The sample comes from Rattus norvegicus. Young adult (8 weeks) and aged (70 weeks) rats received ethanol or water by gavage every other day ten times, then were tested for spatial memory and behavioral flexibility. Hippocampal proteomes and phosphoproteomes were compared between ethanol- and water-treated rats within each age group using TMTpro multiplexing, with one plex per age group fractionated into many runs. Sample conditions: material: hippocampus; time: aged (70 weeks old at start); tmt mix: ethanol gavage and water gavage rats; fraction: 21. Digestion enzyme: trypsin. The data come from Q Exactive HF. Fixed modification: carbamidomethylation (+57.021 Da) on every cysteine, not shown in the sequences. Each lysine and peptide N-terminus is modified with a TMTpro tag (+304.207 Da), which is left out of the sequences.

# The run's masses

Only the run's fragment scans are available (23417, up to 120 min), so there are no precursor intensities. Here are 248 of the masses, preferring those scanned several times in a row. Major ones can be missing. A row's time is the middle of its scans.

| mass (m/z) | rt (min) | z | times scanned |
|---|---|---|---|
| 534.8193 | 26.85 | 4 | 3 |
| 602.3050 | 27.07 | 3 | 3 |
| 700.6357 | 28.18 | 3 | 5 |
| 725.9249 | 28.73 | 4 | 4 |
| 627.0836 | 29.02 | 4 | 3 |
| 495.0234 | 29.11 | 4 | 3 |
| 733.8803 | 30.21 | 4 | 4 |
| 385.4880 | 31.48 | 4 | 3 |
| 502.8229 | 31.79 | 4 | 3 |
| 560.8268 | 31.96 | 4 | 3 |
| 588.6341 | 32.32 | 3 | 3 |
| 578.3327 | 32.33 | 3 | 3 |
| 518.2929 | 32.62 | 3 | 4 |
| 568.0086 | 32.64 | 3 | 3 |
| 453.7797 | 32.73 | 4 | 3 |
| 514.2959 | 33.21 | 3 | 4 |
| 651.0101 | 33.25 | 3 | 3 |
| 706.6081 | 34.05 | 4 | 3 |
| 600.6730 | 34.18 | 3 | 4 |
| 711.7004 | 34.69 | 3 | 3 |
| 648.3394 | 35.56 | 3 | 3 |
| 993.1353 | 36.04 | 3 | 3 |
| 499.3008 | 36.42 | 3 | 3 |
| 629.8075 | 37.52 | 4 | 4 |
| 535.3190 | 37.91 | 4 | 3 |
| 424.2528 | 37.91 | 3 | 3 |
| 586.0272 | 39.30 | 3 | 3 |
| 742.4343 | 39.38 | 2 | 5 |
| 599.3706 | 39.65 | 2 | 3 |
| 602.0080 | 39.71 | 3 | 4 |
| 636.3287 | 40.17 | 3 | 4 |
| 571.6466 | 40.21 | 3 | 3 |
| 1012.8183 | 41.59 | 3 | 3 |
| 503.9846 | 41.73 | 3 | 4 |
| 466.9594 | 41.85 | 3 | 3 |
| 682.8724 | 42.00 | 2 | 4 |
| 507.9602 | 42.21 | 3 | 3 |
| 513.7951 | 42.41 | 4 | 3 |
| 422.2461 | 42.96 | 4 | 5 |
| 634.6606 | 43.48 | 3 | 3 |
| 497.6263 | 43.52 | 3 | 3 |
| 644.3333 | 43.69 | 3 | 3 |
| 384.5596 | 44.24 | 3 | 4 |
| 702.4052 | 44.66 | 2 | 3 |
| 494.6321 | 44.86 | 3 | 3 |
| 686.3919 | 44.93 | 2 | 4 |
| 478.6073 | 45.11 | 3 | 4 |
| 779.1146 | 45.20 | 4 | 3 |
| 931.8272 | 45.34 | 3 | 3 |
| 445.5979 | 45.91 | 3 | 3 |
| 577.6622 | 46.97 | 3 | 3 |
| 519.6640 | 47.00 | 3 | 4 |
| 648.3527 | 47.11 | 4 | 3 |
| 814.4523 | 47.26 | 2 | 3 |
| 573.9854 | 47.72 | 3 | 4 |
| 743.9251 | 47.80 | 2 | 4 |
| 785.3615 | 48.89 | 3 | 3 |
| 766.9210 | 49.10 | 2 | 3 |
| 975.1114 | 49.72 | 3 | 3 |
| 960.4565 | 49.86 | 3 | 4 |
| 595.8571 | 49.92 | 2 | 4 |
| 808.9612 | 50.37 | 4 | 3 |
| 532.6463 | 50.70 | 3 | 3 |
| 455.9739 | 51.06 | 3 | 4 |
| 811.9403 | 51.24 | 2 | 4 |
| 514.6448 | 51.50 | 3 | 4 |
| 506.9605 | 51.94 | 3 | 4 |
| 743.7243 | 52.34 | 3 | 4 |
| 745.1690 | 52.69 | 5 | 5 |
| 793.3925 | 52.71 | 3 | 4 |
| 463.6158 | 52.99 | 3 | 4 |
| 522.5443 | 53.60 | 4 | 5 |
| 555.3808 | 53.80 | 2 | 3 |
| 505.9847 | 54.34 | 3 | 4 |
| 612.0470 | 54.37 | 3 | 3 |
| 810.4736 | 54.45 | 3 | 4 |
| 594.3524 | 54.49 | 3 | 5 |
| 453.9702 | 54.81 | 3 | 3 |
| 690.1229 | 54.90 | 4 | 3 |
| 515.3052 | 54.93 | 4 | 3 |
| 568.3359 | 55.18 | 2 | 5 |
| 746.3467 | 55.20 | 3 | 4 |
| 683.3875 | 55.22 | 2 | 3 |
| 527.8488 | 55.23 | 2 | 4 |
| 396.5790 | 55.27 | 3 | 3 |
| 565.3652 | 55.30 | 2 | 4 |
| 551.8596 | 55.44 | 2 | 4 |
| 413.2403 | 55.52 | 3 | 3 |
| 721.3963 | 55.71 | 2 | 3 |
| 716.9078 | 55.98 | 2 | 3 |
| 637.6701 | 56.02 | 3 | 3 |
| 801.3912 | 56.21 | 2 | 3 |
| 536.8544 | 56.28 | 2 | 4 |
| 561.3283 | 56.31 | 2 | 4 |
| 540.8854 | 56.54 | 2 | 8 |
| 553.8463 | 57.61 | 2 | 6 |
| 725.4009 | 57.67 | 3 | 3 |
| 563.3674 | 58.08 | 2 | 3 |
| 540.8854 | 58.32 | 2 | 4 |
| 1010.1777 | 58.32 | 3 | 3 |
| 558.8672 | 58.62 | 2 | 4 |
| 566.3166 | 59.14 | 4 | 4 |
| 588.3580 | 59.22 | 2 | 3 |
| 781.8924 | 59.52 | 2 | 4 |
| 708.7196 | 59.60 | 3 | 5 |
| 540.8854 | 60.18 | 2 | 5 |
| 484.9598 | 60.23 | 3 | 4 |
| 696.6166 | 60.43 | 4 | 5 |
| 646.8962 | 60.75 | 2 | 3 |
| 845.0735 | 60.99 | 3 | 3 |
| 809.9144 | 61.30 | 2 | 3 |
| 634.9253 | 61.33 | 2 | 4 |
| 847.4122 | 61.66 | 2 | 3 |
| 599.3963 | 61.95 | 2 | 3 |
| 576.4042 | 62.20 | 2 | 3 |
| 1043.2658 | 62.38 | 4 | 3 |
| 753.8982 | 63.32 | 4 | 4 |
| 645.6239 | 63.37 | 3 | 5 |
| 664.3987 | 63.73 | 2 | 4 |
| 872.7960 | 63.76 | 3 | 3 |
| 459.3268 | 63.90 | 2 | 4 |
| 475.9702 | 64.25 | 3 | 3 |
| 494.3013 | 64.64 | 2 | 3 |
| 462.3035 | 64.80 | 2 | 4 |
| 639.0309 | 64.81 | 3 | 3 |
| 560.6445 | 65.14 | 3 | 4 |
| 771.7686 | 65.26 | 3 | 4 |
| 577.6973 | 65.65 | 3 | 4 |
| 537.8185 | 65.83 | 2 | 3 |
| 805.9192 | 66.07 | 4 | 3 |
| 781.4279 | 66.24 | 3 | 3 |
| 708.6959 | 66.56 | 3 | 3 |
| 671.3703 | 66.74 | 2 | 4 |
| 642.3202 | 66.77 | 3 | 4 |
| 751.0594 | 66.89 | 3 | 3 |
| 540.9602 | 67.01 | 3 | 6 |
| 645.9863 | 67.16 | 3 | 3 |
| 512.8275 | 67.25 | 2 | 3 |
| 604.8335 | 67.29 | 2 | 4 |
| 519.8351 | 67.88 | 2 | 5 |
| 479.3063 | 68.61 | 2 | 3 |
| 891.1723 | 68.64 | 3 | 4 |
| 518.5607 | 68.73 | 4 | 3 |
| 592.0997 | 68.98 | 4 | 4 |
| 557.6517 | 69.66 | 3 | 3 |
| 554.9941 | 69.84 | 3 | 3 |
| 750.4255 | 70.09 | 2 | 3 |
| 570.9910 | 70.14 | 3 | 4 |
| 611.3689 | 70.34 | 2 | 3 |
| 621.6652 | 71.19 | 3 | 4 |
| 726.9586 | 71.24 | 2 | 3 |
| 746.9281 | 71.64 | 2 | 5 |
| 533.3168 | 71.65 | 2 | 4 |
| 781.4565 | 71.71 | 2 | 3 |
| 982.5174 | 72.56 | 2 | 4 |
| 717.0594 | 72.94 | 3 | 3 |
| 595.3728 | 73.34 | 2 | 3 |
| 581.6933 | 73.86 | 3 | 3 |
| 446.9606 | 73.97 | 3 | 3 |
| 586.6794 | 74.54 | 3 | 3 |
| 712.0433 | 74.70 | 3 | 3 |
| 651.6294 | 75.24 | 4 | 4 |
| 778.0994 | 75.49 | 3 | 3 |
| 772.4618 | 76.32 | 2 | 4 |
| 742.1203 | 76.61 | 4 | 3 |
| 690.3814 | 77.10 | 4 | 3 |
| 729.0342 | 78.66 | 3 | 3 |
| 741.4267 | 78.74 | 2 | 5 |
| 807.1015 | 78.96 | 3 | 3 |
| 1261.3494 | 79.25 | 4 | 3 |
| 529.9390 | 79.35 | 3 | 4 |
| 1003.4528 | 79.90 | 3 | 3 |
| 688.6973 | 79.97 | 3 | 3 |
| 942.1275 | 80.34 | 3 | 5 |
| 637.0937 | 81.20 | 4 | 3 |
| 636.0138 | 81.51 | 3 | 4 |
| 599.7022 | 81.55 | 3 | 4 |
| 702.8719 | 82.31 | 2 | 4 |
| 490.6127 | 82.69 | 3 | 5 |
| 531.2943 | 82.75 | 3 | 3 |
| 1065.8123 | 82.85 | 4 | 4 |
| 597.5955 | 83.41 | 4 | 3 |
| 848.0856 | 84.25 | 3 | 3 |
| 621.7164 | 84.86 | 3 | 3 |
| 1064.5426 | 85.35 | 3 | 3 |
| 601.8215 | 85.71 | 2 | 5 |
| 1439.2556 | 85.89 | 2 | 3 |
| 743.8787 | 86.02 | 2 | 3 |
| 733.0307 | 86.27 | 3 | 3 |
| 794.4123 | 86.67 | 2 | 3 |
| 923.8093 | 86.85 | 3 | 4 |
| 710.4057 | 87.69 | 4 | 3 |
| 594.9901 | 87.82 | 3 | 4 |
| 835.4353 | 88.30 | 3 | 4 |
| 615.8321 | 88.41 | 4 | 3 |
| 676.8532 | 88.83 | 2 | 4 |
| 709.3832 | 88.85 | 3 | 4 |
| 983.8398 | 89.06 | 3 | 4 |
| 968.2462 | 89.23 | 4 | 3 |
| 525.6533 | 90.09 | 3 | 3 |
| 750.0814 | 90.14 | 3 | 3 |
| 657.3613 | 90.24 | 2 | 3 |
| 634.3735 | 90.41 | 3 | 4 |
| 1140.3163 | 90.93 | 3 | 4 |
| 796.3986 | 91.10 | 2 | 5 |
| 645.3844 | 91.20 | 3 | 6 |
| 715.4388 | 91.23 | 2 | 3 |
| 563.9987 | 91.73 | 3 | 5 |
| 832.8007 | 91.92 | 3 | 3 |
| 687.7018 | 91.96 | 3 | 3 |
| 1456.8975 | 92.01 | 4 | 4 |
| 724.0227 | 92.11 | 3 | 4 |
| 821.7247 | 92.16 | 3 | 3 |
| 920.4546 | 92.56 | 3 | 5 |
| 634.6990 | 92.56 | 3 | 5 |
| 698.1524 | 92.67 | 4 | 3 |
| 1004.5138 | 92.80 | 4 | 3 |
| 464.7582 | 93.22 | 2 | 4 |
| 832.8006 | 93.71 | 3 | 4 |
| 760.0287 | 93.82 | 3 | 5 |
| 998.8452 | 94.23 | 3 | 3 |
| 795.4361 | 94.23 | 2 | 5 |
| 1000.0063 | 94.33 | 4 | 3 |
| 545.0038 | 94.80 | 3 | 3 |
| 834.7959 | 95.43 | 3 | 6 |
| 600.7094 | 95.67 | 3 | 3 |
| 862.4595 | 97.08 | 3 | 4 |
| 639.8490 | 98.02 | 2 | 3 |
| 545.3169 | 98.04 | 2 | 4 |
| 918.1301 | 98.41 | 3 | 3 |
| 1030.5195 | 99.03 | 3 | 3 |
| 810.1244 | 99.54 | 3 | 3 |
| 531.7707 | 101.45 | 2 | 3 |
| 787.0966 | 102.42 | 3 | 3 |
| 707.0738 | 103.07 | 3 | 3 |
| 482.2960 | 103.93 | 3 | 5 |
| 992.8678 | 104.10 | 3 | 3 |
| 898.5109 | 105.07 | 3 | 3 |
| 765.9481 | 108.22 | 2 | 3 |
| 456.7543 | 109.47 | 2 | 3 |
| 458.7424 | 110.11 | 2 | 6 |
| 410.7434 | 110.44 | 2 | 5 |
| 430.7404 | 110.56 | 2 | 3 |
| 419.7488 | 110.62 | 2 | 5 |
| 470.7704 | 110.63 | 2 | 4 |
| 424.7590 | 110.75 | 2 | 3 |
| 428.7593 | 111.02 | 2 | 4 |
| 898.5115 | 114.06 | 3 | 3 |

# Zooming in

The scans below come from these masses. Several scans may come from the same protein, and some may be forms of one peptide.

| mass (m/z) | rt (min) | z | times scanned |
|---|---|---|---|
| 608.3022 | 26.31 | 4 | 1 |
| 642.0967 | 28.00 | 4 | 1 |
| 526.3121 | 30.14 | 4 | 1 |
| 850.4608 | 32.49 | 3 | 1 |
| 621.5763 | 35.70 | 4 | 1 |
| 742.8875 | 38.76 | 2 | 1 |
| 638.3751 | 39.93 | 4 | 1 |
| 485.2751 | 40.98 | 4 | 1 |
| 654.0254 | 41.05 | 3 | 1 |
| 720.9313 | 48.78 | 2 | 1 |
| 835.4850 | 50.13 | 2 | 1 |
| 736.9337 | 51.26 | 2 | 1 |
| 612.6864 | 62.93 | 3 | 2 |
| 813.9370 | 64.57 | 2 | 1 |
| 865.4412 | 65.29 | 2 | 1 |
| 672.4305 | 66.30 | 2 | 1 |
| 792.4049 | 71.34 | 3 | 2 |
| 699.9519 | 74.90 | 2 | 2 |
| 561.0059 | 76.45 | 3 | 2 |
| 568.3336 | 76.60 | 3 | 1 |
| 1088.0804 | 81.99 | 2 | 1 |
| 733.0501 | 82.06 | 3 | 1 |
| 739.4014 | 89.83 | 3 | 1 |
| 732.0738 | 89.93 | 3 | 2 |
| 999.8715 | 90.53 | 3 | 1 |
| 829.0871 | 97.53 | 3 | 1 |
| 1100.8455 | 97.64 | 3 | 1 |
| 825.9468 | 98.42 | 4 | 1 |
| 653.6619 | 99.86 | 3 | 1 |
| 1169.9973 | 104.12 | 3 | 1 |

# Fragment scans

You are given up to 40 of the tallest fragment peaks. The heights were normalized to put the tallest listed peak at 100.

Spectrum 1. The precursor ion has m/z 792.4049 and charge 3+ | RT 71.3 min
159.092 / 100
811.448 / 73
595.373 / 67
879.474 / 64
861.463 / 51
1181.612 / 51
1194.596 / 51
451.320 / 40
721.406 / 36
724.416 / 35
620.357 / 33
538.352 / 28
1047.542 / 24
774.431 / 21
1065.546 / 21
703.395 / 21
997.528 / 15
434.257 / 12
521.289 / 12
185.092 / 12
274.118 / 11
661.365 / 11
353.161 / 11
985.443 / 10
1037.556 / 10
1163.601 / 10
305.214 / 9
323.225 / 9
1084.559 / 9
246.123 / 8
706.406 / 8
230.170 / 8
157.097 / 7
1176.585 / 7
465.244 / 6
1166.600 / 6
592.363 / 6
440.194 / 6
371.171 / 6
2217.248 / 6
Leading candidate: ESVTASWEPSWSEGSK (0.99)
From: LIM domain 7 (Lmo7, A0ABK0LP56)
Explained peaks: 159.092 immonium W | 811.448 y5 | 595.373 y3 | 879.474 b6 | 861.463 b6-H2O | 1181.612 y8 | 1194.596 b8 | 451.320 y1 | 721.406 b4 | 724.416 y4 | 620.357 b3 | 538.352 y2 | 1047.542 b7-H2O | 774.431 b5-H2O | 1065.546 b7 | 703.395 b4-H2O | 997.528 y6 | 434.257 b1 | 521.289 b2 | 185.092 internal PS | 274.118 internal SW | 353.161 internal PSW-H2O | 1037.556 a7 | 1163.601 y8-H2O | 305.214 tag ion | 1084.559 y7 | 246.123 internal SW-CO | 706.406 y4-H2O | 157.097 internal PS-CO | 1176.585 b8-H2O | 1166.600 a8 | 592.363 a3 | 371.171 internal PSW

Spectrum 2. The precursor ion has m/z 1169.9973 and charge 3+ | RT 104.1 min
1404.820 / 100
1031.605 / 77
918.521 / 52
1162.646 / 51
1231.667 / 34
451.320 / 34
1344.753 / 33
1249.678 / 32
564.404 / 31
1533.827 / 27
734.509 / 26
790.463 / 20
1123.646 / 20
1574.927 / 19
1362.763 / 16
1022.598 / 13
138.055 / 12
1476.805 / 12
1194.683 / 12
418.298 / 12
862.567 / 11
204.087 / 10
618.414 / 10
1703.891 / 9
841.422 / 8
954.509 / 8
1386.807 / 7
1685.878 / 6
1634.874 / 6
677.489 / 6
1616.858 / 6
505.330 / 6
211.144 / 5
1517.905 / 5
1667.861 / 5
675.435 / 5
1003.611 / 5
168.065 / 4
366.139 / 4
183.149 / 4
Leading candidate: LSIGDQIMSINGTSLVGLPLATCQGIIK (0.99)
From: Amyloid-beta A4 precursor protein-binding family A member 2 (Apba2, O35431)
Explained peaks: 1404.820 y10 | 1031.605 b7 | 918.521 b6 | 1162.646 b8 | 1231.667 b9-H2O | 451.320 y1 | 1344.753 b10-H2O | 1249.678 b9 | 564.404 y2 | 1533.827 b12 | 734.509 y4 | 790.463 b5 | 1123.646 y7 | 1574.927 y12 | 1362.763 b10 | 1022.598 y6 | 1476.805 b11 | 1194.683 y8 | 418.298 b1 | 862.567 y5 | 618.414 b3 | 1703.891 b14-H2O | 1386.807 y10-H2O | 1634.874 b13 | 677.489 y3 | 1616.858 b13-H2O | 505.330 b2 | 211.144 internal LP | 1517.905 y11 | 675.435 b4 | 1003.611 a7 | 183.149 internal LP-CO

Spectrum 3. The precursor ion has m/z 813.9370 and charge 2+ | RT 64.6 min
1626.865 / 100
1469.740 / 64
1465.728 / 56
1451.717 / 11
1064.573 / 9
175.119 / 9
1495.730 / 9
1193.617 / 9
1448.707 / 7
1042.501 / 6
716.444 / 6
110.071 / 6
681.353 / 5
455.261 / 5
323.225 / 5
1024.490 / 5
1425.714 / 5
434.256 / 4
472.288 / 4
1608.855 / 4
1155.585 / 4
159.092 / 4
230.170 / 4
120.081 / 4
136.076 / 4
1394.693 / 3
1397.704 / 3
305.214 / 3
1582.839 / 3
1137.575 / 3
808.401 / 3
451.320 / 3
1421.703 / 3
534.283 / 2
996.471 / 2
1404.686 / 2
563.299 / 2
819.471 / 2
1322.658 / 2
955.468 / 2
Leading candidate: EEGSTFSLPTVR (0.99)
From: Zinc phosphodiesterase ELAC protein 2 (Elac2, Q8CGS5)
Explained peaks: 1626.865 precursor | 1064.573 y10 | 175.119 y1 | 1193.617 y11 | 1042.501 b7 | 455.261 y4-NH3 | 1024.490 b7-H2O | 434.256 b1 | 472.288 y4 | 1155.585 b8 | 120.081 immonium F | 305.214 tag ion | 1137.575 b8-H2O | 808.401 b5 | 563.299 b2 | 819.471 y7 | 955.468 b6

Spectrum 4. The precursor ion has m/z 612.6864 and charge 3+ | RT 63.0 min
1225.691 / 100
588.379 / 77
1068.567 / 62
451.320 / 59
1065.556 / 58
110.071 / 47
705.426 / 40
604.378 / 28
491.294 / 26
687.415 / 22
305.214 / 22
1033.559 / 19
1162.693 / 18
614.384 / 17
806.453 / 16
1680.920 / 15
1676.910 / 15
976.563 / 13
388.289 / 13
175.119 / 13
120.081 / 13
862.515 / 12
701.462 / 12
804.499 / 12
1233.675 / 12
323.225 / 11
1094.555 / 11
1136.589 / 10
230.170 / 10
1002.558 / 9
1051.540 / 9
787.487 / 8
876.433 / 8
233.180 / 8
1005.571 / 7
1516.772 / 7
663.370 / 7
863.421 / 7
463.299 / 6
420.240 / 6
Leading candidate: WITVGNCLHK (0.99)
From: Transmembrane protein 11, mitochondrial (Tmem11, B0BN86)
Explained peaks: 588.379 y2 | 451.320 y1 | 110.071 immonium H | 705.426 b3 | 604.378 b2 | 491.294 b1 | 687.415 b3-H2O | 305.214 tag ion | 701.462 y3 | 804.499 b4 | 463.299 a1

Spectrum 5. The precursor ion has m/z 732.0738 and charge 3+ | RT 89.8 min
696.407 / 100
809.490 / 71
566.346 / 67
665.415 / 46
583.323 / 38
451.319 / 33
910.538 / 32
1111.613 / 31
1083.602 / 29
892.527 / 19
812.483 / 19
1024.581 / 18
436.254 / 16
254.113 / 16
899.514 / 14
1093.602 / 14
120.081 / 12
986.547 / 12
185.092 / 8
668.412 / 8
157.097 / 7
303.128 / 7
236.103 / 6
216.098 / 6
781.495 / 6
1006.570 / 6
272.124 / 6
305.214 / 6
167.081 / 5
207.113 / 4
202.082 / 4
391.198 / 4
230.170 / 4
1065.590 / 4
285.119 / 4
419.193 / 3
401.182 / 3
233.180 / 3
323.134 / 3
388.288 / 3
Leading candidate: MFLITNSPSSFVDK (0.99)
From: 5'-nucleotidase domain containing 3 (Nt5dc3, D3ZAI6)
Explained peaks: 696.407 b3 | 809.490 b4 | 566.346 y2 | 665.415 y3 | 583.323 b2 | 451.319 y1 | 910.538 b5 | 1111.613 b7 | 1083.602 y7 | 892.527 b5-H2O | 812.483 y4 | 1024.581 b6 | 436.254 b1 | 254.113 internal SPS-H2O | 899.514 y5 | 1093.602 b7-H2O | 120.081 immonium F | 986.547 y6 | 185.092 internal SP | 668.412 a3 | 157.097 internal SP-CO | 303.128 internal TNS | 216.098 internal TN | 781.495 a4 | 1006.570 b6-H2O | 272.124 internal SPS | 305.214 tag ion | 167.081 internal SP-H2O | 202.082 internal NS | 1065.590 y7-H2O | 285.119 internal TNS-H2O | 419.193 internal PSSF

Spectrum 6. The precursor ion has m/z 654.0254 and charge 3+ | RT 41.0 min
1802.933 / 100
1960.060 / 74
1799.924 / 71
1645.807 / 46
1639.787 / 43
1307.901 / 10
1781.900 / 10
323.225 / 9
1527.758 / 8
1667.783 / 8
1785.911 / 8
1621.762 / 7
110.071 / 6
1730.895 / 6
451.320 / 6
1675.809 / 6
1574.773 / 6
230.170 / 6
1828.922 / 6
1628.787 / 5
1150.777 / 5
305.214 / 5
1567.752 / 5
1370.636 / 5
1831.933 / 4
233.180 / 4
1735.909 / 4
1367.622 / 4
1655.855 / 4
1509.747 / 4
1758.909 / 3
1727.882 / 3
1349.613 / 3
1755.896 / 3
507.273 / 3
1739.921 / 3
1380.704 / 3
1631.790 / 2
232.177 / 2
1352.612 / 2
Leading candidate: no reliable match

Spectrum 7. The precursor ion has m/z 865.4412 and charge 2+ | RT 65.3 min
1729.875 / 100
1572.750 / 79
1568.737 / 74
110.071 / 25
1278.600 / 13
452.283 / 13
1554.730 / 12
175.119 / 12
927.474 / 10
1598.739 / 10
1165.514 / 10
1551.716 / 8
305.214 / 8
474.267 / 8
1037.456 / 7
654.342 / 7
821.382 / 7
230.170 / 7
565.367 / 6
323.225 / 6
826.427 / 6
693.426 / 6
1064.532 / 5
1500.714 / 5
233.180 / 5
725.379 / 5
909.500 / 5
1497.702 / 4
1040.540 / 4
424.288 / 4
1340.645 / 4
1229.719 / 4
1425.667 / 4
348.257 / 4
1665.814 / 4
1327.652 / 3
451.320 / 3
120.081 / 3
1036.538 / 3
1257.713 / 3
Leading candidate: FIQSEMSEAVER (0.99)
From: Proline-rich coiled-coil 2B (Prrc2b, D3ZZ51)
Explained peaks: 1729.875 precursor | 1278.600 y11 | 452.283 b1 | 175.119 y1 | 1165.514 y10 | 305.214 tag ion | 474.267 y4 | 1037.456 y9 | 821.382 y7 | 565.367 b2 | 693.426 b3 | 909.500 b5 | 1040.540 b6 | 424.288 a1 | 1327.652 b9 | 120.081 immonium F

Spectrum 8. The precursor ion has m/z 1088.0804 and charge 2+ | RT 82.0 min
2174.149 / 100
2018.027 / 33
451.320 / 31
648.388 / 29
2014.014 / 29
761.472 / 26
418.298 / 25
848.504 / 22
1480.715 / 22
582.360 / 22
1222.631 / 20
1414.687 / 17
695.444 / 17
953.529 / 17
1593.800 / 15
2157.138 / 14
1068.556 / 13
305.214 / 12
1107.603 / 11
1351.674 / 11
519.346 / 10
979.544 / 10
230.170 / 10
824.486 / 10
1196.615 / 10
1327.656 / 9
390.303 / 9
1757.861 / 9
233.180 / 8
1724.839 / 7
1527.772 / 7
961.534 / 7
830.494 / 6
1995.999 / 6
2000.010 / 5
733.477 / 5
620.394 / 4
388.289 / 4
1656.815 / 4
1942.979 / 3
Leading candidate: LTELSMQDEELMK (0.99)
From: Mitochondrial import inner membrane translocase subunit Tim10 (Timm10, P62074)
Explained peaks: 451.320 y1 | 648.388 b3 | 761.472 b4 | 418.298 b1 | 848.504 b5 | 1480.715 b10 | 582.360 y2 | 1222.631 b8 | 1414.687 y9 | 695.444 y3 | 953.529 y5 | 1593.800 b11 | 1068.556 y6 | 305.214 tag ion | 1107.603 b7 | 1351.674 b9 | 519.346 b2 | 979.544 b6 | 824.486 y4 | 1196.615 y7 | 1327.656 y8 | 390.303 a1 | 1757.861 y12 | 1724.839 b12 | 1527.772 y10 | 961.534 b6-H2O | 830.494 b5-H2O | 733.477 a4 | 620.394 a3 | 1656.815 y11

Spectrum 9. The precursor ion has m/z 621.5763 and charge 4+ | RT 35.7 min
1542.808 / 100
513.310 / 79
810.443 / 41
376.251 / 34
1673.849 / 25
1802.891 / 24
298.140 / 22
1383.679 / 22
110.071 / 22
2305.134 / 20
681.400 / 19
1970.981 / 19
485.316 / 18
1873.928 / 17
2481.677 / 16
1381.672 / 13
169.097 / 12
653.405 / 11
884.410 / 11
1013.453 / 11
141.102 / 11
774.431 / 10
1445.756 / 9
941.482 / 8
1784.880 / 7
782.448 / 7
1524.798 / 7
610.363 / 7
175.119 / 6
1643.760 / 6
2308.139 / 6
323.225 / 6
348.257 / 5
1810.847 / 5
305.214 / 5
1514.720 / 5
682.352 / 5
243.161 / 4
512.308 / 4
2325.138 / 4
Leading candidate: AHPAEMPKEDSTTFASR (0.99)
From: LIM domain 7 (Lmo7, A0ABK0LP56)
Explained peaks: 1542.808 y11 | 513.310 b2 | 810.443 b5 | 376.251 b1 | 1673.849 y12 | 1802.891 y13 | 298.140 internal PAE | 110.071 immonium H | 681.400 b4 | 1970.981 y15 | 485.316 a2 | 1873.928 y14 | 169.097 internal PA | 653.405 a4 | 884.410 y8 | 1013.453 y9 | 141.102 internal PA-CO | 774.431 internal PKED | 1445.756 y10 | 941.482 b6 | 782.448 a5 | 1524.798 y11-H2O | 610.363 b3 | 175.119 y1 | 348.257 a1 | 305.214 tag ion | 682.352 y6

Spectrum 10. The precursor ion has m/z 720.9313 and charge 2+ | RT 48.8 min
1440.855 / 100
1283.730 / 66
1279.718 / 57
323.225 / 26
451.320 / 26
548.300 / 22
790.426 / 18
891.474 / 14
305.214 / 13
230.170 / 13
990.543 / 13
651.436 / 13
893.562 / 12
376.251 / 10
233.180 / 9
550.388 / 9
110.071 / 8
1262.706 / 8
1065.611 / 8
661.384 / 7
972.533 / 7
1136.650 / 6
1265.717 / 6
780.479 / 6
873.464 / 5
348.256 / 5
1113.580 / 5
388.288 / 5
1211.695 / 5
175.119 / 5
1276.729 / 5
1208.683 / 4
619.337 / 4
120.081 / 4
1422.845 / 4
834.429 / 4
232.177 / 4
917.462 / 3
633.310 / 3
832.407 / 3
Leading candidate: AGDLETVK (0.99)
From: Poly [ADP-ribose] polymerase (Tnks, A0ABK0LGN7)
Explained peaks: 1440.855 precursor | 451.320 y1 | 548.300 b3 | 790.426 b5 | 891.474 b6 | 305.214 tag ion | 990.543 b7 | 651.436 y3 | 893.562 y5 | 376.251 b1 | 550.388 y2 | 1065.611 y7 | 661.384 b4 | 972.533 b7-H2O | 780.479 y4 | 873.464 b6-H2O | 348.256 a1

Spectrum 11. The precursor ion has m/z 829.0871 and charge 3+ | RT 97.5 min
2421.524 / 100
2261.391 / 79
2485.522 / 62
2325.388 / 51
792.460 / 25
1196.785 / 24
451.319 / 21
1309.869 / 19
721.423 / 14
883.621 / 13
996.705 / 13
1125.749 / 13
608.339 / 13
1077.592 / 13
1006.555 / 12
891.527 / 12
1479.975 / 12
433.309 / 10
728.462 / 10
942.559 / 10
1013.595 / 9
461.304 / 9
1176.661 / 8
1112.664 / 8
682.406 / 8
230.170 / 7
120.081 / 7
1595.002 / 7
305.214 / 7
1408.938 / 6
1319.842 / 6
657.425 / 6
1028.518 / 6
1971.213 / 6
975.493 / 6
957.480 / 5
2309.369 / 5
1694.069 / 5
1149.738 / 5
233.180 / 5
Leading candidate: MFYAGTAFSDFLM(ox)GSSK as its M+1 isotope (0.60)
From: Diacylglycerol kinase zeta (Dgkz, O08560), if the peptide is right
Explained peaks: 451.319 y1 | 433.309 y1-H2O | 682.406 y4 | 120.081 immonium F | 305.214 tag ion | 1028.518 b7-H2O | 975.493 b6 | 957.480 b6-H2O

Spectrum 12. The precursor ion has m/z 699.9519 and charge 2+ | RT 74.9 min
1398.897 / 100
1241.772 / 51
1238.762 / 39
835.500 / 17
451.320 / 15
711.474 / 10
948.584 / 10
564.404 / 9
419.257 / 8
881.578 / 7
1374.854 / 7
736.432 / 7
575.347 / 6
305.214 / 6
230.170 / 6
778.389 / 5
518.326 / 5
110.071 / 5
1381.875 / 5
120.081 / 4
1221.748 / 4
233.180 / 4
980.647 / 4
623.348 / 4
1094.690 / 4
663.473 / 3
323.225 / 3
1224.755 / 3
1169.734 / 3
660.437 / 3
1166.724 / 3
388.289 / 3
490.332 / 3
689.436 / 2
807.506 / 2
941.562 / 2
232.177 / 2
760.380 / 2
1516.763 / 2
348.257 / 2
Leading candidate: NVGIFLK (0.85); alternatively GNFLVLK (0.10)
The fragments do not clearly separate these candidates.
From: FACT complex subunit (Supt16h, D4A4J0)
Explained peaks for the leading candidate: 1398.897 precursor | 835.500 b5 | 451.320 y1 | 711.474 y3 | 948.584 b6 | 564.404 y2 | 419.257 b1 | 881.578 y5 | 575.347 b3 | 305.214 tag ion | 518.326 b2 | 120.081 immonium F | 980.647 y6 | 490.332 a2 | 807.506 a5

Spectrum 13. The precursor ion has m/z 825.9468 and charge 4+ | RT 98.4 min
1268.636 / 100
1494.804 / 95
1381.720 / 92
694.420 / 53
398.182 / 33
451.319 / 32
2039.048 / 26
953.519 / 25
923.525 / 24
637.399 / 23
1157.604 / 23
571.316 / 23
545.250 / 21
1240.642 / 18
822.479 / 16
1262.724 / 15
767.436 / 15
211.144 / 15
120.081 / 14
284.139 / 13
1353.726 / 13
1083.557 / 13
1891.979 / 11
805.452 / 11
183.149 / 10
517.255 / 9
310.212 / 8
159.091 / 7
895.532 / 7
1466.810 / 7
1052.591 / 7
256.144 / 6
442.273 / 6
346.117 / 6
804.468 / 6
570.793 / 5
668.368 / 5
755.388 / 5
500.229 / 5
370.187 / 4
Leading candidate: HEPVGVCGQIIPWNFPLVMQGWK (0.99)
From: Aldehyde dehydrogenase X, mitochondrial (Aldh1b1, Q66HF8)
Explained peaks: 1268.636 b9 | 1494.804 b11 | 1381.720 b10 | 694.420 y3 | 398.182 internal PWN | 451.319 y1 | 2039.048 b15 | 953.519 y5 | 923.525 b6 | 637.399 y2 | 571.316 b2 | 545.250 internal PWNF | 1240.642 a9 | 822.479 y4 | 1262.724 y8 | 767.436 b4 | 211.144 internal IP | 120.081 immonium F | 284.139 internal PW | 1353.726 a10 | 1083.557 b7 | 1891.979 b14 | 805.452 y4-NH3 | 183.149 internal IP-CO | 310.212 internal PLV | 159.091 immonium W | 895.532 a6 | 1466.810 a11 | 1052.591 y6 | 256.144 internal PW-CO | 442.273 b1 | 346.117 internal CGQ | 804.468 y4-H2O | 570.793 b8(2+) | 668.368 b3 | 755.388 internal PWNFPL

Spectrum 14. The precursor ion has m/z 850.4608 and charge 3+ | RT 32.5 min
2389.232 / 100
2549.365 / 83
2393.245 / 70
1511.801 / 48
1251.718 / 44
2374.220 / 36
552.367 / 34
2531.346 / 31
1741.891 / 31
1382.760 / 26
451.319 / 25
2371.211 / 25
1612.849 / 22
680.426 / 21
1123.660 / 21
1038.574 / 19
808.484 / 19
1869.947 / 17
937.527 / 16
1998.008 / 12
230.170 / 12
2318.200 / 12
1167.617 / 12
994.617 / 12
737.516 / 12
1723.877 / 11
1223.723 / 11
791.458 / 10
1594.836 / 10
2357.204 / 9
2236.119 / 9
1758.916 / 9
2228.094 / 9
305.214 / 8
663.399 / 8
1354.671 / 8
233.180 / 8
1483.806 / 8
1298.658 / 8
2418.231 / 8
Leading candidate: KQEEQMETEQQTK (0.99)
From: PC4 and SFRS1-interacting protein (Psip1, Q812D1)
Explained peaks: 2549.365 precursor | 1511.801 b7 | 1251.718 b5 | 552.367 y2 | 1741.891 b9 | 1382.760 b6 | 451.319 y1 | 1612.849 b8 | 680.426 y3 | 1123.660 b4 | 1038.574 y6 | 808.484 y4 | 1869.947 b10 | 937.527 y5 | 1998.008 b11 | 1167.617 y7 | 994.617 b3 | 737.516 b1 | 1723.877 b9-H2O | 1223.723 a5 | 791.458 y4-NH3 | 1594.836 b8-H2O | 305.214 tag ion | 663.399 y3-NH3 | 1483.806 a7 | 1298.658 y8

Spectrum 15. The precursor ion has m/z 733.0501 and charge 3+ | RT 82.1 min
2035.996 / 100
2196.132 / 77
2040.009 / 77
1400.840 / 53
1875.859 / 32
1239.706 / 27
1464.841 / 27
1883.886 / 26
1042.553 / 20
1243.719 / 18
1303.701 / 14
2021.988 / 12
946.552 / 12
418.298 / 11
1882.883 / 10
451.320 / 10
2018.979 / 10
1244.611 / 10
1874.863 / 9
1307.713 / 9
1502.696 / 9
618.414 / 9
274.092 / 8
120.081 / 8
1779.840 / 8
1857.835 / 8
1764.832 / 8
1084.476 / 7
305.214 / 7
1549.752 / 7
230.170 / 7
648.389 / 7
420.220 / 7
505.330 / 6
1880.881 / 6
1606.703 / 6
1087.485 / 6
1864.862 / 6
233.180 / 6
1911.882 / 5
Leading candidate: LTELSMQDEELMK and a sodium ion in place of a proton (+21.982 Da), position not fixed by the fragments (0.40)
From: Mitochondrial import inner membrane translocase subunit Tim10 (Timm10, P62074), if the peptide is right
Explained peaks: 418.298 b1 | 451.320 y1 | 1244.611 b8 | 1502.696 b10 | 1779.840 y12 | 305.214 tag ion | 1549.752 y10 | 648.389 b3

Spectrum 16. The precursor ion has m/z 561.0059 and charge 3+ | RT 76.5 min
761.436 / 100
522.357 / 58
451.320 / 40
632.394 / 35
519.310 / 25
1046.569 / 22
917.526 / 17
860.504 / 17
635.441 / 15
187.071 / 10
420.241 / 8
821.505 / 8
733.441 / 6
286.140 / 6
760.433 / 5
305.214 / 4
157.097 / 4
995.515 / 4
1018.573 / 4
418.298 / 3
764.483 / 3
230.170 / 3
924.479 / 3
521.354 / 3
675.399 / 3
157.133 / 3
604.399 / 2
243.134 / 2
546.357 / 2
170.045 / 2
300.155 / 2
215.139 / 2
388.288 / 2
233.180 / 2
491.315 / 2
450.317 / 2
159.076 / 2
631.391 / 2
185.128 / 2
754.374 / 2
Leading candidate: DVLEVGELAK (0.99)
From: N-alpha-acetyltransferase 50 (Naa50, A0A8I5ZQ10)
Explained peaks: 761.436 b4 | 522.357 y2 | 451.320 y1 | 632.394 b3 | 519.310 b2 | 1046.569 b7 | 917.526 b6 | 860.504 b5 | 635.441 y3 | 187.071 internal GE | 420.241 b1 | 821.505 y5 | 733.441 a4 | 286.140 internal EVG | 305.214 tag ion | 157.097 internal VG | 1018.573 a7 | 764.483 y4 | 157.133 internal LA-CO | 604.399 a3 | 243.134 internal LE | 300.155 internal GEL | 215.139 internal LE-CO | 491.315 a2 | 159.076 internal GE-CO | 631.391 y9(2+) | 185.128 internal LA

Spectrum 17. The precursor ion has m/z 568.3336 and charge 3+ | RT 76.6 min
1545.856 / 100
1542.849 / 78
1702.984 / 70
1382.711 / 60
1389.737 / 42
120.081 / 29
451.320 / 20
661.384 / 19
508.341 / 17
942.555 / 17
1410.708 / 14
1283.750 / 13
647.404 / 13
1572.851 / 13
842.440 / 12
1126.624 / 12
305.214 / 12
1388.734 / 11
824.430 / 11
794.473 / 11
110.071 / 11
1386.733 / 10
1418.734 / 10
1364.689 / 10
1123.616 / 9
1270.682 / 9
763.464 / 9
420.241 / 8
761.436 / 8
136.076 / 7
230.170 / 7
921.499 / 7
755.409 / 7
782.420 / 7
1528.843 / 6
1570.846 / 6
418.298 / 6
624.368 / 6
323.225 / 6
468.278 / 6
Leading candidate: no peptide assigned

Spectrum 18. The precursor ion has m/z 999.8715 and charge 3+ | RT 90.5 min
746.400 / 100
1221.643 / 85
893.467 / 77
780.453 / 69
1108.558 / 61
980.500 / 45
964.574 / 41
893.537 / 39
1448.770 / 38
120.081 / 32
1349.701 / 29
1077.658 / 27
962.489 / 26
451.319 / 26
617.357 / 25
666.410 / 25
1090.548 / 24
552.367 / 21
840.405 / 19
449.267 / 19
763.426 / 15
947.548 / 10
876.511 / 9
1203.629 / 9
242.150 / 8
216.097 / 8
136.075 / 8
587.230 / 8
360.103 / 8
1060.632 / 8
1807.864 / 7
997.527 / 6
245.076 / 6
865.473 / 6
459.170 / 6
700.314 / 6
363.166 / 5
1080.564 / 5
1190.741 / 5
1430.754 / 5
Leading candidate: GSPAEFSQLQVDDEILAINNTK (0.99)
From: LIM domain 7 (Lmo7, A0ABK0LP56)
Explained peaks: 746.400 b5 | 1221.643 b9 | 893.467 b6 | 780.453 y4 | 1108.558 b8 | 980.500 b7 | 964.574 y6 | 893.537 y5 | 1448.770 b11 | 120.081 immonium F | 1349.701 b10 | 1077.658 y7 | 962.489 b7-H2O | 451.319 y1 | 617.357 b4 | 666.410 y3 | 1090.548 b8-H2O | 552.367 y2 | 449.267 b2 | 763.426 y4-NH3 | 947.548 y6-NH3 | 876.511 y5-NH3 | 1203.629 b9-H2O | 242.150 internal QL | 216.097 internal SQ | 360.103 internal DDE | 1060.632 y7-NH3 | 1807.864 b14 | 245.076 internal DE | 865.473 a6 | 459.170 internal VDDE | 363.166 internal FSQ | 1080.564 a8 | 1190.741 y8 | 1430.754 b11-H2O

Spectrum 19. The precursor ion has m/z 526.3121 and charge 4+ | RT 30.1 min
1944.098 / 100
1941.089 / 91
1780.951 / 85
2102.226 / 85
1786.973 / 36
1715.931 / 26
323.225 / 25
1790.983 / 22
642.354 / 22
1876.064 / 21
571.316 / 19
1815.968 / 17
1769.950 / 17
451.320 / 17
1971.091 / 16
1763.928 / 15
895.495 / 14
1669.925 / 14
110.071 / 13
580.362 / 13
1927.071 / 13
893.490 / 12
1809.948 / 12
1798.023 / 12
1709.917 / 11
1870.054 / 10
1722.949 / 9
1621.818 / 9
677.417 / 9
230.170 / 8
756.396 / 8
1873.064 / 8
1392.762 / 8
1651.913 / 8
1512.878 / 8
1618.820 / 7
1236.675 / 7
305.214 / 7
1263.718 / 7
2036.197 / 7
Leading candidate: KEEREEIEK (0.90)
From: LIM domain 7 (Lmo7, A0ABK0LP56)
Explained peaks: 2102.226 precursor | 451.320 y1 | 580.362 y2 | 1392.762 b6-NH3 | 1651.913 b8 | 1236.675 y7 | 305.214 tag ion | 1263.718 b5-NH3

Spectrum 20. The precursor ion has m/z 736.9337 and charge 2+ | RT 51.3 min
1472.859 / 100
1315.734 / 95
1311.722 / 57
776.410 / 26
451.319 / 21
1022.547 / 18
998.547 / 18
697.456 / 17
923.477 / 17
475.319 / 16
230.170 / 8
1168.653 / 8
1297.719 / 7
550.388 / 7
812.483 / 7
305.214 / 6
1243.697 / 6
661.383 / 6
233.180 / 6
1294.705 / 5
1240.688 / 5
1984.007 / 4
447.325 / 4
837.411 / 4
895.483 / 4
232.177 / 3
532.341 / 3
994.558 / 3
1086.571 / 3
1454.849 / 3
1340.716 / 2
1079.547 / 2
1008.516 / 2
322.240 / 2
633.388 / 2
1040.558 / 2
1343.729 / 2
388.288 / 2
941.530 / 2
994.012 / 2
Leading candidate: DAGLDFVK (0.95)
From: Leucine rich repeats and calponin homology domain containing 3 (Lrch3, D3ZWD1)
Explained peaks: 1472.859 precursor | 776.410 b5 | 451.319 y1 | 1022.547 b7 | 697.456 y3 | 923.477 b6 | 550.388 y2 | 812.483 y4 | 305.214 tag ion | 661.383 b4 | 895.483 a6 | 994.558 a7 | 633.388 a4

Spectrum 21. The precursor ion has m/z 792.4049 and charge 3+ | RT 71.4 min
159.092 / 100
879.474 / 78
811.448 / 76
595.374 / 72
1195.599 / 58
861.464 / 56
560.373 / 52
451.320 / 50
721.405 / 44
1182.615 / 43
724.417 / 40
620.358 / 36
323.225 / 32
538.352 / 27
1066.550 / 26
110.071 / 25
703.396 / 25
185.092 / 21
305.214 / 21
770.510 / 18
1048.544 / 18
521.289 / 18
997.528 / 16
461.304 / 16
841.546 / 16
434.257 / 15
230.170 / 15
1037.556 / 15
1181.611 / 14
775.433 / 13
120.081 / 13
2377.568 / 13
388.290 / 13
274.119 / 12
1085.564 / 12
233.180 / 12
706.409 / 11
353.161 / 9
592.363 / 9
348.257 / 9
The same precursor as scan 1 and at about the same time. The peaks in common include that scan's b6, y1, y2, y3, y4, y5, y6 and y8.
Leading candidate: ESVTASWEPSWSEGSK (0.99)
From: LIM domain 7 (Lmo7, A0ABK0LP56)
Explained peaks: 159.092 immonium W | 879.474 b6 | 811.448 y5 | 595.374 y3 | 861.464 b6-H2O | 451.320 y1 | 721.405 b4 | 724.417 y4 | 620.358 b3 | 538.352 y2 | 1066.550 y7-H2O | 703.396 b4-H2O | 185.092 internal PS | 305.214 tag ion | 521.289 b2 | 997.528 y6 | 434.257 b1 | 1181.611 y8 | 274.119 internal SW | 706.409 y4-H2O | 592.363 a3

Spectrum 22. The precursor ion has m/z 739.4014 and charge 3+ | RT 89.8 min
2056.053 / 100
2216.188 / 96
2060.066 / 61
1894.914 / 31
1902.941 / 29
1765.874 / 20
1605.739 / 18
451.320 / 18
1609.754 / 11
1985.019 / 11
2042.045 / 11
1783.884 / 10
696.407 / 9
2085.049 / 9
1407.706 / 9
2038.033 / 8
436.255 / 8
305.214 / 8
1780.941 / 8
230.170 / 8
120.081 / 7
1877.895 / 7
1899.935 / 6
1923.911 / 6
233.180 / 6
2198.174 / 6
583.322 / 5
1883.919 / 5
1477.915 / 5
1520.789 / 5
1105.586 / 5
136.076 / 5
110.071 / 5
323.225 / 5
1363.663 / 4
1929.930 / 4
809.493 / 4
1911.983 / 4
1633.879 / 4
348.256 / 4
Leading candidate: MFLITNSPSSFVDK plus a sodium ion in place of a proton (+21.982 Da), site not determined (0.40)
From: 5'-nucleotidase domain containing 3 (Nt5dc3, D3ZAI6), if the peptide is right
Explained peaks: 2216.188 precursor | 1765.874 b13 | 451.320 y1 | 696.407 b3 | 1407.706 y10 | 436.255 b1 | 305.214 tag ion | 1780.941 y13 | 120.081 immonium F | 583.322 b2 | 1520.789 y11 | 1105.586 y7 | 809.493 b4 | 1633.879 y12

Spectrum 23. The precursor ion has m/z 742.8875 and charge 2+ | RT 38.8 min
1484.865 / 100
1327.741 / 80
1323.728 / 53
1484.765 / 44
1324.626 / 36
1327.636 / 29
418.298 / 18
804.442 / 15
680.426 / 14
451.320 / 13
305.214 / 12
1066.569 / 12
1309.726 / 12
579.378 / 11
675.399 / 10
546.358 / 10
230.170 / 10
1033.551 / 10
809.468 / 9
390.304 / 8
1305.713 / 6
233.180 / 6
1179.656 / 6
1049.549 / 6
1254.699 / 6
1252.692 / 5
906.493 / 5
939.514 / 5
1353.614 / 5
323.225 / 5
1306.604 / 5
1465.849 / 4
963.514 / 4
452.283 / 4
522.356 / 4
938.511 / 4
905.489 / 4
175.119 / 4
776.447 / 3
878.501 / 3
Leading candidate: FVQQAEESSR (0.90)
From: Peroxisomal membrane protein PEX13 (Pex13, D4A2Y9)
Explained peaks: 1484.765 precursor | 305.214 tag ion | 452.283 b1 | 175.119 y1 | 878.501 b5
Looks chimeric with: LQEETGAK/2 at m/z 742.43, with 451.320 y1 | 522.356 y2 | 546.358 b2 | 579.378 y3 | 675.399 b3 | 680.426 y4 | 804.442 b4 | 809.468 y5 | 905.489 b5 | 938.511 y6 | 1033.551 b7 | 1066.569 y7

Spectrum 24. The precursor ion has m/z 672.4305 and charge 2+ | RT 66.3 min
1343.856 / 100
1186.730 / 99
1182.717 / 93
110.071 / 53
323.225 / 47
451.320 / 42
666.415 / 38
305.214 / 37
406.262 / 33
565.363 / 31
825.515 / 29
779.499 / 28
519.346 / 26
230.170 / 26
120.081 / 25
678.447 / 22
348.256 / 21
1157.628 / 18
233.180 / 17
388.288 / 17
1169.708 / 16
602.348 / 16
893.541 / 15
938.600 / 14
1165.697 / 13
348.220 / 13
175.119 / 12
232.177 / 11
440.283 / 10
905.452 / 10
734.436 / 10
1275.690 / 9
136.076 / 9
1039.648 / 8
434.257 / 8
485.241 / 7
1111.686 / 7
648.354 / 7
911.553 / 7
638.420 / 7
Leading candidate: TIFGGIK (0.45); alternatively TLFGGLK (0.45)
Leucine and isoleucine cannot be told apart here.
From: Lipase member H (Liph, Q32PY2)
Explained peaks for the leading candidate: 1343.856 precursor | 451.320 y1 | 666.415 b3 | 305.214 tag ion | 406.262 b1 | 825.515 y5 | 519.346 b2 | 120.081 immonium F | 678.447 y4 | 893.541 b6 | 938.600 y6 | 638.420 a3

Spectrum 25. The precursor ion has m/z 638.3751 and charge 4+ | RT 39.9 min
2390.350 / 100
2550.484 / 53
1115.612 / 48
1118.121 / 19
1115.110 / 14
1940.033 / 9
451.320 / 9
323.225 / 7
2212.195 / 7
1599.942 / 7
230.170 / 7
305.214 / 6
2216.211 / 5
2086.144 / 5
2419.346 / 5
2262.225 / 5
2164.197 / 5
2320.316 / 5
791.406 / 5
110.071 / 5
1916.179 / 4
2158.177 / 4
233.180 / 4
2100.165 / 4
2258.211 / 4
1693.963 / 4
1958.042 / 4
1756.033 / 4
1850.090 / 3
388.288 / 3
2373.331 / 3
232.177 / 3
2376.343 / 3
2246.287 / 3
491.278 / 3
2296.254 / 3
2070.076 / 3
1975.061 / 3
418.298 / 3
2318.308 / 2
Leading candidate: IEEDKKEAEDK (0.90)
From: histone deacetylase (Hdac2, B1WBY8)
Explained peaks: 2550.484 precursor | 451.320 y1 | 305.214 tag ion | 791.406 b4 | 2100.165 b10 | 418.298 b1

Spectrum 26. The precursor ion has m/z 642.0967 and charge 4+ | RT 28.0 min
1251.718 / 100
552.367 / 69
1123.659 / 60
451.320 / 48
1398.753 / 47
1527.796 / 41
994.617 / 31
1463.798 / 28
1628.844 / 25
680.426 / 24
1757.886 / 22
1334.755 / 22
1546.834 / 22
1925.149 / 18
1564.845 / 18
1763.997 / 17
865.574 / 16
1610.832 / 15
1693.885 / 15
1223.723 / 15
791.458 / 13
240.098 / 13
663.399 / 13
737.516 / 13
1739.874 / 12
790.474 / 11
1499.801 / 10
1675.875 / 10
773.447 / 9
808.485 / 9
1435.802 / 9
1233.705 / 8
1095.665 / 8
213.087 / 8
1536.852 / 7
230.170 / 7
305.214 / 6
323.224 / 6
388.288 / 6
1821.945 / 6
Against scan 14, the neutral mass is about 16.00 Da heavier. Recurring here: scan 14's b1, b3, b4, b5, y1, y2, y3 and y4. Moved by the same mass: that scan's b6 to 1398.753, b7 to 1527.796, b8 to 1628.844, b9 to 1757.886.
Leading candidate: KQEEQM(ox)ETEQQTK (0.99)
From: PC4 and SFRS1-interacting protein (Psip1, Q812D1)
Explained peaks: 1251.718 b5 | 552.367 y2 | 1123.659 b4 | 451.320 y1 | 1398.753 b6 | 1527.796 b7 | 994.617 b3 | 1463.798 b7-CH4SO | 1628.844 b8 | 680.426 y3 | 1757.886 b9 | 1334.755 b6-CH4SO | 1564.845 b8-CH4SO | 865.574 b2 | 1610.832 b8-H2O | 1693.885 b9-CH4SO | 1223.723 a5 | 791.458 y4-NH3 | 663.399 y3-NH3 | 737.516 b1 | 1739.874 b9-H2O | 790.474 y4-H2O | 1499.801 a7 | 808.485 y4 | 1233.705 b5-H2O | 1095.665 a4 | 305.214 tag ion | 1821.945 b10-CH4SO

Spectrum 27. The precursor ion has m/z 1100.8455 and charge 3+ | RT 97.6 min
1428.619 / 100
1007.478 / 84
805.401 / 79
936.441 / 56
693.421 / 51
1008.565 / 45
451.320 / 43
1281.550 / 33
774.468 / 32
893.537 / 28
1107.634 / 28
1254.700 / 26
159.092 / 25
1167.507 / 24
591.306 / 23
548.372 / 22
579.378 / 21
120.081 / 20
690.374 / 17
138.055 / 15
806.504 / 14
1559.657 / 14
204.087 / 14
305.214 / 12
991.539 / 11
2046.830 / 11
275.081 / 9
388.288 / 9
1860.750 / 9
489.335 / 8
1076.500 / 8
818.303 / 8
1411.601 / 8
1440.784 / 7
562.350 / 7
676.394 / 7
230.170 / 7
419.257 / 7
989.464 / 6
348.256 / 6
Leading candidate: NGDVDMACNFMGDEWFVDSLNQK (0.99)
From: Carboxypeptidase (Ctsa, A6JXC2)
Explained peaks: 1428.619 b10 | 1007.478 b7 | 805.401 b5 | 936.441 b6 | 693.421 y3 | 1008.565 y6 | 451.320 y1 | 1281.550 b9 | 893.537 y5 | 1107.634 y7 | 1254.700 y8 | 159.092 immonium W | 1167.507 b8 | 591.306 b3 | 579.378 y2 | 120.081 immonium F | 690.374 b4 | 806.504 y4 | 1559.657 b11 | 305.214 tag ion | 991.539 y6-NH3 | 2046.830 b15 | 275.081 internal CN | 1860.750 b14 | 1411.601 b10-NH3 | 1440.784 y9 | 562.350 y2-NH3 | 676.394 y3-NH3 | 419.257 b1 | 989.464 b7-H2O

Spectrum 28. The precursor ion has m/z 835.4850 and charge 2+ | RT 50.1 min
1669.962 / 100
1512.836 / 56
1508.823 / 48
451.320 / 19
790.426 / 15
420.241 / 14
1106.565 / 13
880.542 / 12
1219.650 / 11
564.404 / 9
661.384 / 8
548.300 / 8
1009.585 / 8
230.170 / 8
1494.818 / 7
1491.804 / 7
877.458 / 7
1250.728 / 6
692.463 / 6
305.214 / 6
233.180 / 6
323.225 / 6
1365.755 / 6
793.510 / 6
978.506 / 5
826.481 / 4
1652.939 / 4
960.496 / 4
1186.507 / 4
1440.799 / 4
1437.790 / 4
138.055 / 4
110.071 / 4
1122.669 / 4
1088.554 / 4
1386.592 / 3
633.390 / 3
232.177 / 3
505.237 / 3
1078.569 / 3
Leading candidate: DQLESTQLK (0.99)
From: Huntingtin interacting protein 1 (Hip1, A0ABK0LGQ7)
Explained peaks: 1669.962 precursor | 451.320 y1 | 790.426 b4 | 420.241 b1 | 1106.565 b7 | 880.542 y5 | 1219.650 b8 | 564.404 y2 | 661.384 b3 | 548.300 b2 | 1009.585 y6 | 877.458 b5 | 1250.728 y8 | 692.463 y3 | 305.214 tag ion | 793.510 y4 | 978.506 b6 | 826.481 precursor-H2O(2+) | 960.496 b6-H2O | 1122.669 y7 | 1088.554 b7-H2O | 633.390 a3 | 1078.569 a7

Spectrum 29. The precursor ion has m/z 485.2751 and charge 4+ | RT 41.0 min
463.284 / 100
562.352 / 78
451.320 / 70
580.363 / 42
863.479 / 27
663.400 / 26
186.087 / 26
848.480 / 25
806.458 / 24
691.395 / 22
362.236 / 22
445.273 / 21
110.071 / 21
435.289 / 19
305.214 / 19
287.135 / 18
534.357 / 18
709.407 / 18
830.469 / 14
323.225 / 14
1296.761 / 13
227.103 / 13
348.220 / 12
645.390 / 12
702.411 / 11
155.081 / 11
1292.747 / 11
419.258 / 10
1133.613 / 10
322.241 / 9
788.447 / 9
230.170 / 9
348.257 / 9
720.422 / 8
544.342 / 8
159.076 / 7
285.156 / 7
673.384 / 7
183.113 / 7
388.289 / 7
Leading candidate: GTVTGQVQGPEEK (0.99)
From: Acylphosphatase-2 (Acyp2, P35745)
Explained peaks: 463.284 b2 | 562.352 b3 | 451.320 y1 | 580.363 y2 | 863.479 y5 | 663.400 b4 | 186.087 internal GQ | 848.480 b6 | 806.458 y4 | 691.395 y3-H2O | 362.236 b1 | 445.273 b2-H2O | 435.289 a2 | 305.214 tag ion | 287.135 internal TGQ | 534.357 a3 | 709.407 y3 | 830.469 b6-H2O | 227.103 internal PE | 645.390 b4-H2O | 702.411 b5-H2O | 155.081 internal GP | 788.447 y4-H2O | 720.422 b5 | 544.342 b3-H2O | 159.076 internal TG | 285.156 internal GQV

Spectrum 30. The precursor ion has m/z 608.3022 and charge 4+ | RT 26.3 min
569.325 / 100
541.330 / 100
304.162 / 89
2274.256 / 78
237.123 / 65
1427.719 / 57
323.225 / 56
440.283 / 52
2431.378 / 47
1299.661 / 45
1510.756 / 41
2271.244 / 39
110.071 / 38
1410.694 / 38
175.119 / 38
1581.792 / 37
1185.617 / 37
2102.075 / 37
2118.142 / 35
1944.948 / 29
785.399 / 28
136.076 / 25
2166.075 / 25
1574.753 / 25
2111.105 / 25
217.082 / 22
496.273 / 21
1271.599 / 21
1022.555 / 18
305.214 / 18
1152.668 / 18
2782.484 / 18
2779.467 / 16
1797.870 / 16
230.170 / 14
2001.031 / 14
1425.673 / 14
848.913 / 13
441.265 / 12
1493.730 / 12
Leading candidate: TYTDAM(ox)QNYNGKDER (0.99)
From: Tetraspanin (Tspan7, A0A9K3Y7X8)
Explained peaks: 569.325 b2 | 541.330 a2 | 304.162 y2 | 1427.719 y9 | 1299.661 y8 | 1510.756 y10-CH4SO | 1410.694 y9-NH3 | 175.119 y1 | 1581.792 y11-CH4SO | 1185.617 y7 | 785.399 b4 | 136.076 immonium Y | 1574.753 y10 | 217.082 internal TD | 1022.555 y6 | 305.214 tag ion | 1797.870 y13-CH4SO

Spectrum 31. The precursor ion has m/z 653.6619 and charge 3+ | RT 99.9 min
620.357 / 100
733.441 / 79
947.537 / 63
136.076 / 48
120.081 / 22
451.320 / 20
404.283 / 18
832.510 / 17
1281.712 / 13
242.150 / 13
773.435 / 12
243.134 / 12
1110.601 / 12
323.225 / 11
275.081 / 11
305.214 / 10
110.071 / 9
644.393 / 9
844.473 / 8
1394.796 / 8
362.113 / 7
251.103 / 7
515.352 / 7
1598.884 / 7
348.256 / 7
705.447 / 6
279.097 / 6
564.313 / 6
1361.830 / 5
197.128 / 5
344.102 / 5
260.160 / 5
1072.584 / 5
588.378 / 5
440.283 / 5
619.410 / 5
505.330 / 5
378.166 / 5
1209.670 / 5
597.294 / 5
Leading candidate: VTDLVDYVCNSEQL (0.99)
From: Remodeling and spacing factor 1 (Rsf1, D3ZGQ8)
Explained peaks: 620.357 b3 | 733.441 b4 | 947.537 b6 | 136.076 immonium Y | 404.283 b1 | 832.510 b5 | 242.150 y2-H2O | 243.134 y2-NH3 | 1110.601 b7 | 275.081 internal CN | 305.214 tag ion | 362.113 internal CNS | 251.103 internal DY-CO | 705.447 a4 | 279.097 internal DY | 344.102 internal CNS-H2O | 260.160 y2 | 505.330 b2 | 378.166 internal VDY | 1209.670 b8
Looks chimeric with: ILHALAQDDLFGVILAPAK/4 at m/z 654.15, with 451.320 y1 | 619.410 y3 | 1281.712 b9 | 1394.796 b10 | 1598.884 b12

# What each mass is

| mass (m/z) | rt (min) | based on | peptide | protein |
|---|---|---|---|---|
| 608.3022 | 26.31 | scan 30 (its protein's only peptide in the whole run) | TYTDAM(ox)QNYNGKDER | Tspan7 (rests on one peptide) |
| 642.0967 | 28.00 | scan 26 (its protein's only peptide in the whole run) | KQEEQM(ox)ETEQQTK | Psip1 (rests on one peptide) |
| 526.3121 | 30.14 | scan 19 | KEEREEIEK | Lmo7 |
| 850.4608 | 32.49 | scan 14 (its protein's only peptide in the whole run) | KQEEQMETEQQTK | Psip1 (rests on one peptide) |
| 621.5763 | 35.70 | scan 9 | AHPAEMPKEDSTTFASR | Lmo7 |
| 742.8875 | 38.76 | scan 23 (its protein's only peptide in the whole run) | FVQQAEESSR | Pex13 (rests on one peptide) |
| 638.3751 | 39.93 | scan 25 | IEEDKKEAEDK | Hdac2 |
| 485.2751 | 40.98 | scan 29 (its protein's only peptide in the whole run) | GTVTGQVQGPEEK | Acyp2 (rests on one peptide) |
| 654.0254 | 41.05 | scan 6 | unknown | - |
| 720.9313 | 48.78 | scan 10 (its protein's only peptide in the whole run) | AGDLETVK | Tnks (rests on one peptide) |
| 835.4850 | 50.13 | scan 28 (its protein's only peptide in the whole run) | DQLESTQLK | Hip1 (rests on one peptide) |
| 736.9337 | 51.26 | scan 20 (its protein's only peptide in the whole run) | DAGLDFVK | Lrch3 (rests on one peptide) |
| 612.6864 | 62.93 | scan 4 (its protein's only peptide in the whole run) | WITVGNCLHK | Tmem11 (rests on one peptide) |
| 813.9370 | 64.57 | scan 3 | EEGSTFSLPTVR | Elac2 |
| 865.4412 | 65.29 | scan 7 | FIQSEMSEAVER | Prrc2b |
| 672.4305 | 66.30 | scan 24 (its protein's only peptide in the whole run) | TIFGGIK (I or L uncertain) | Liph (rests on one peptide) |
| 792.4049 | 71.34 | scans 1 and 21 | ESVTASWEPSWSEGSK | Lmo7 |
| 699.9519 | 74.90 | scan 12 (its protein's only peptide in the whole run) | NVGIFLK | Supt16h (rests on one peptide) |
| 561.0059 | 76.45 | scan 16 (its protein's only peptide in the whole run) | DVLEVGELAK | Naa50 (rests on one peptide) |
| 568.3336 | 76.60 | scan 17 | unknown | - |
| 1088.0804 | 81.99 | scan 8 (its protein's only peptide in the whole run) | LTELSMQDEELMK | Timm10 (rests on one peptide) |
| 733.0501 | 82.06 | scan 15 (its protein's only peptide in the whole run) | LTELSMQDEELMK with a sodium ion in place of a proton (+21.982 Da); the site is not settled (only a guess) | Timm10, if the peptide is right (rests on one peptide) |
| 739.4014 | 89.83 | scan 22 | MFLITNSPSSFVDK + a sodium ion in place of a proton (+21.982 Da) (site open) (only a guess) | Nt5dc3, if the peptide is right |
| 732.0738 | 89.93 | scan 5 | MFLITNSPSSFVDK | Nt5dc3 |
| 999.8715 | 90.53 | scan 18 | GSPAEFSQLQVDDEILAINNTK | Lmo7 |
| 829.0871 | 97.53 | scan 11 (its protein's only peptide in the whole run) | MFYAGTAFSDFLM(ox)GSSK as its M+1 isotope (uncertain) | Dgkz, if the peptide is right (rests on one peptide) |
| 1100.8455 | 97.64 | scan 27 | NGDVDMACNFMGDEWFVDSLNQK | Ctsa |
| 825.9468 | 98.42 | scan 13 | HEPVGVCGQIIPWNFPLVMQGWK | Aldh1b1 |
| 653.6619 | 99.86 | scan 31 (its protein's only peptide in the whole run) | VTDLVDYVCNSEQL | Rsf1 (rests on one peptide) |
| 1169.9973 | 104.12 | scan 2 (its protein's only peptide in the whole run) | LSIGDQIMSINGTSLVGLPLATCQGIIK | Apba2 (rests on one peptide) |

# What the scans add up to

- Scans 1, 9, 18, 19 and 21: 4 peptides of LIM domain 7 (Lmo7, A0ABK0LP56). These scans cover residues 708-716, 783-799, 1101-1122 and 1320-1335 of its 1729 residues.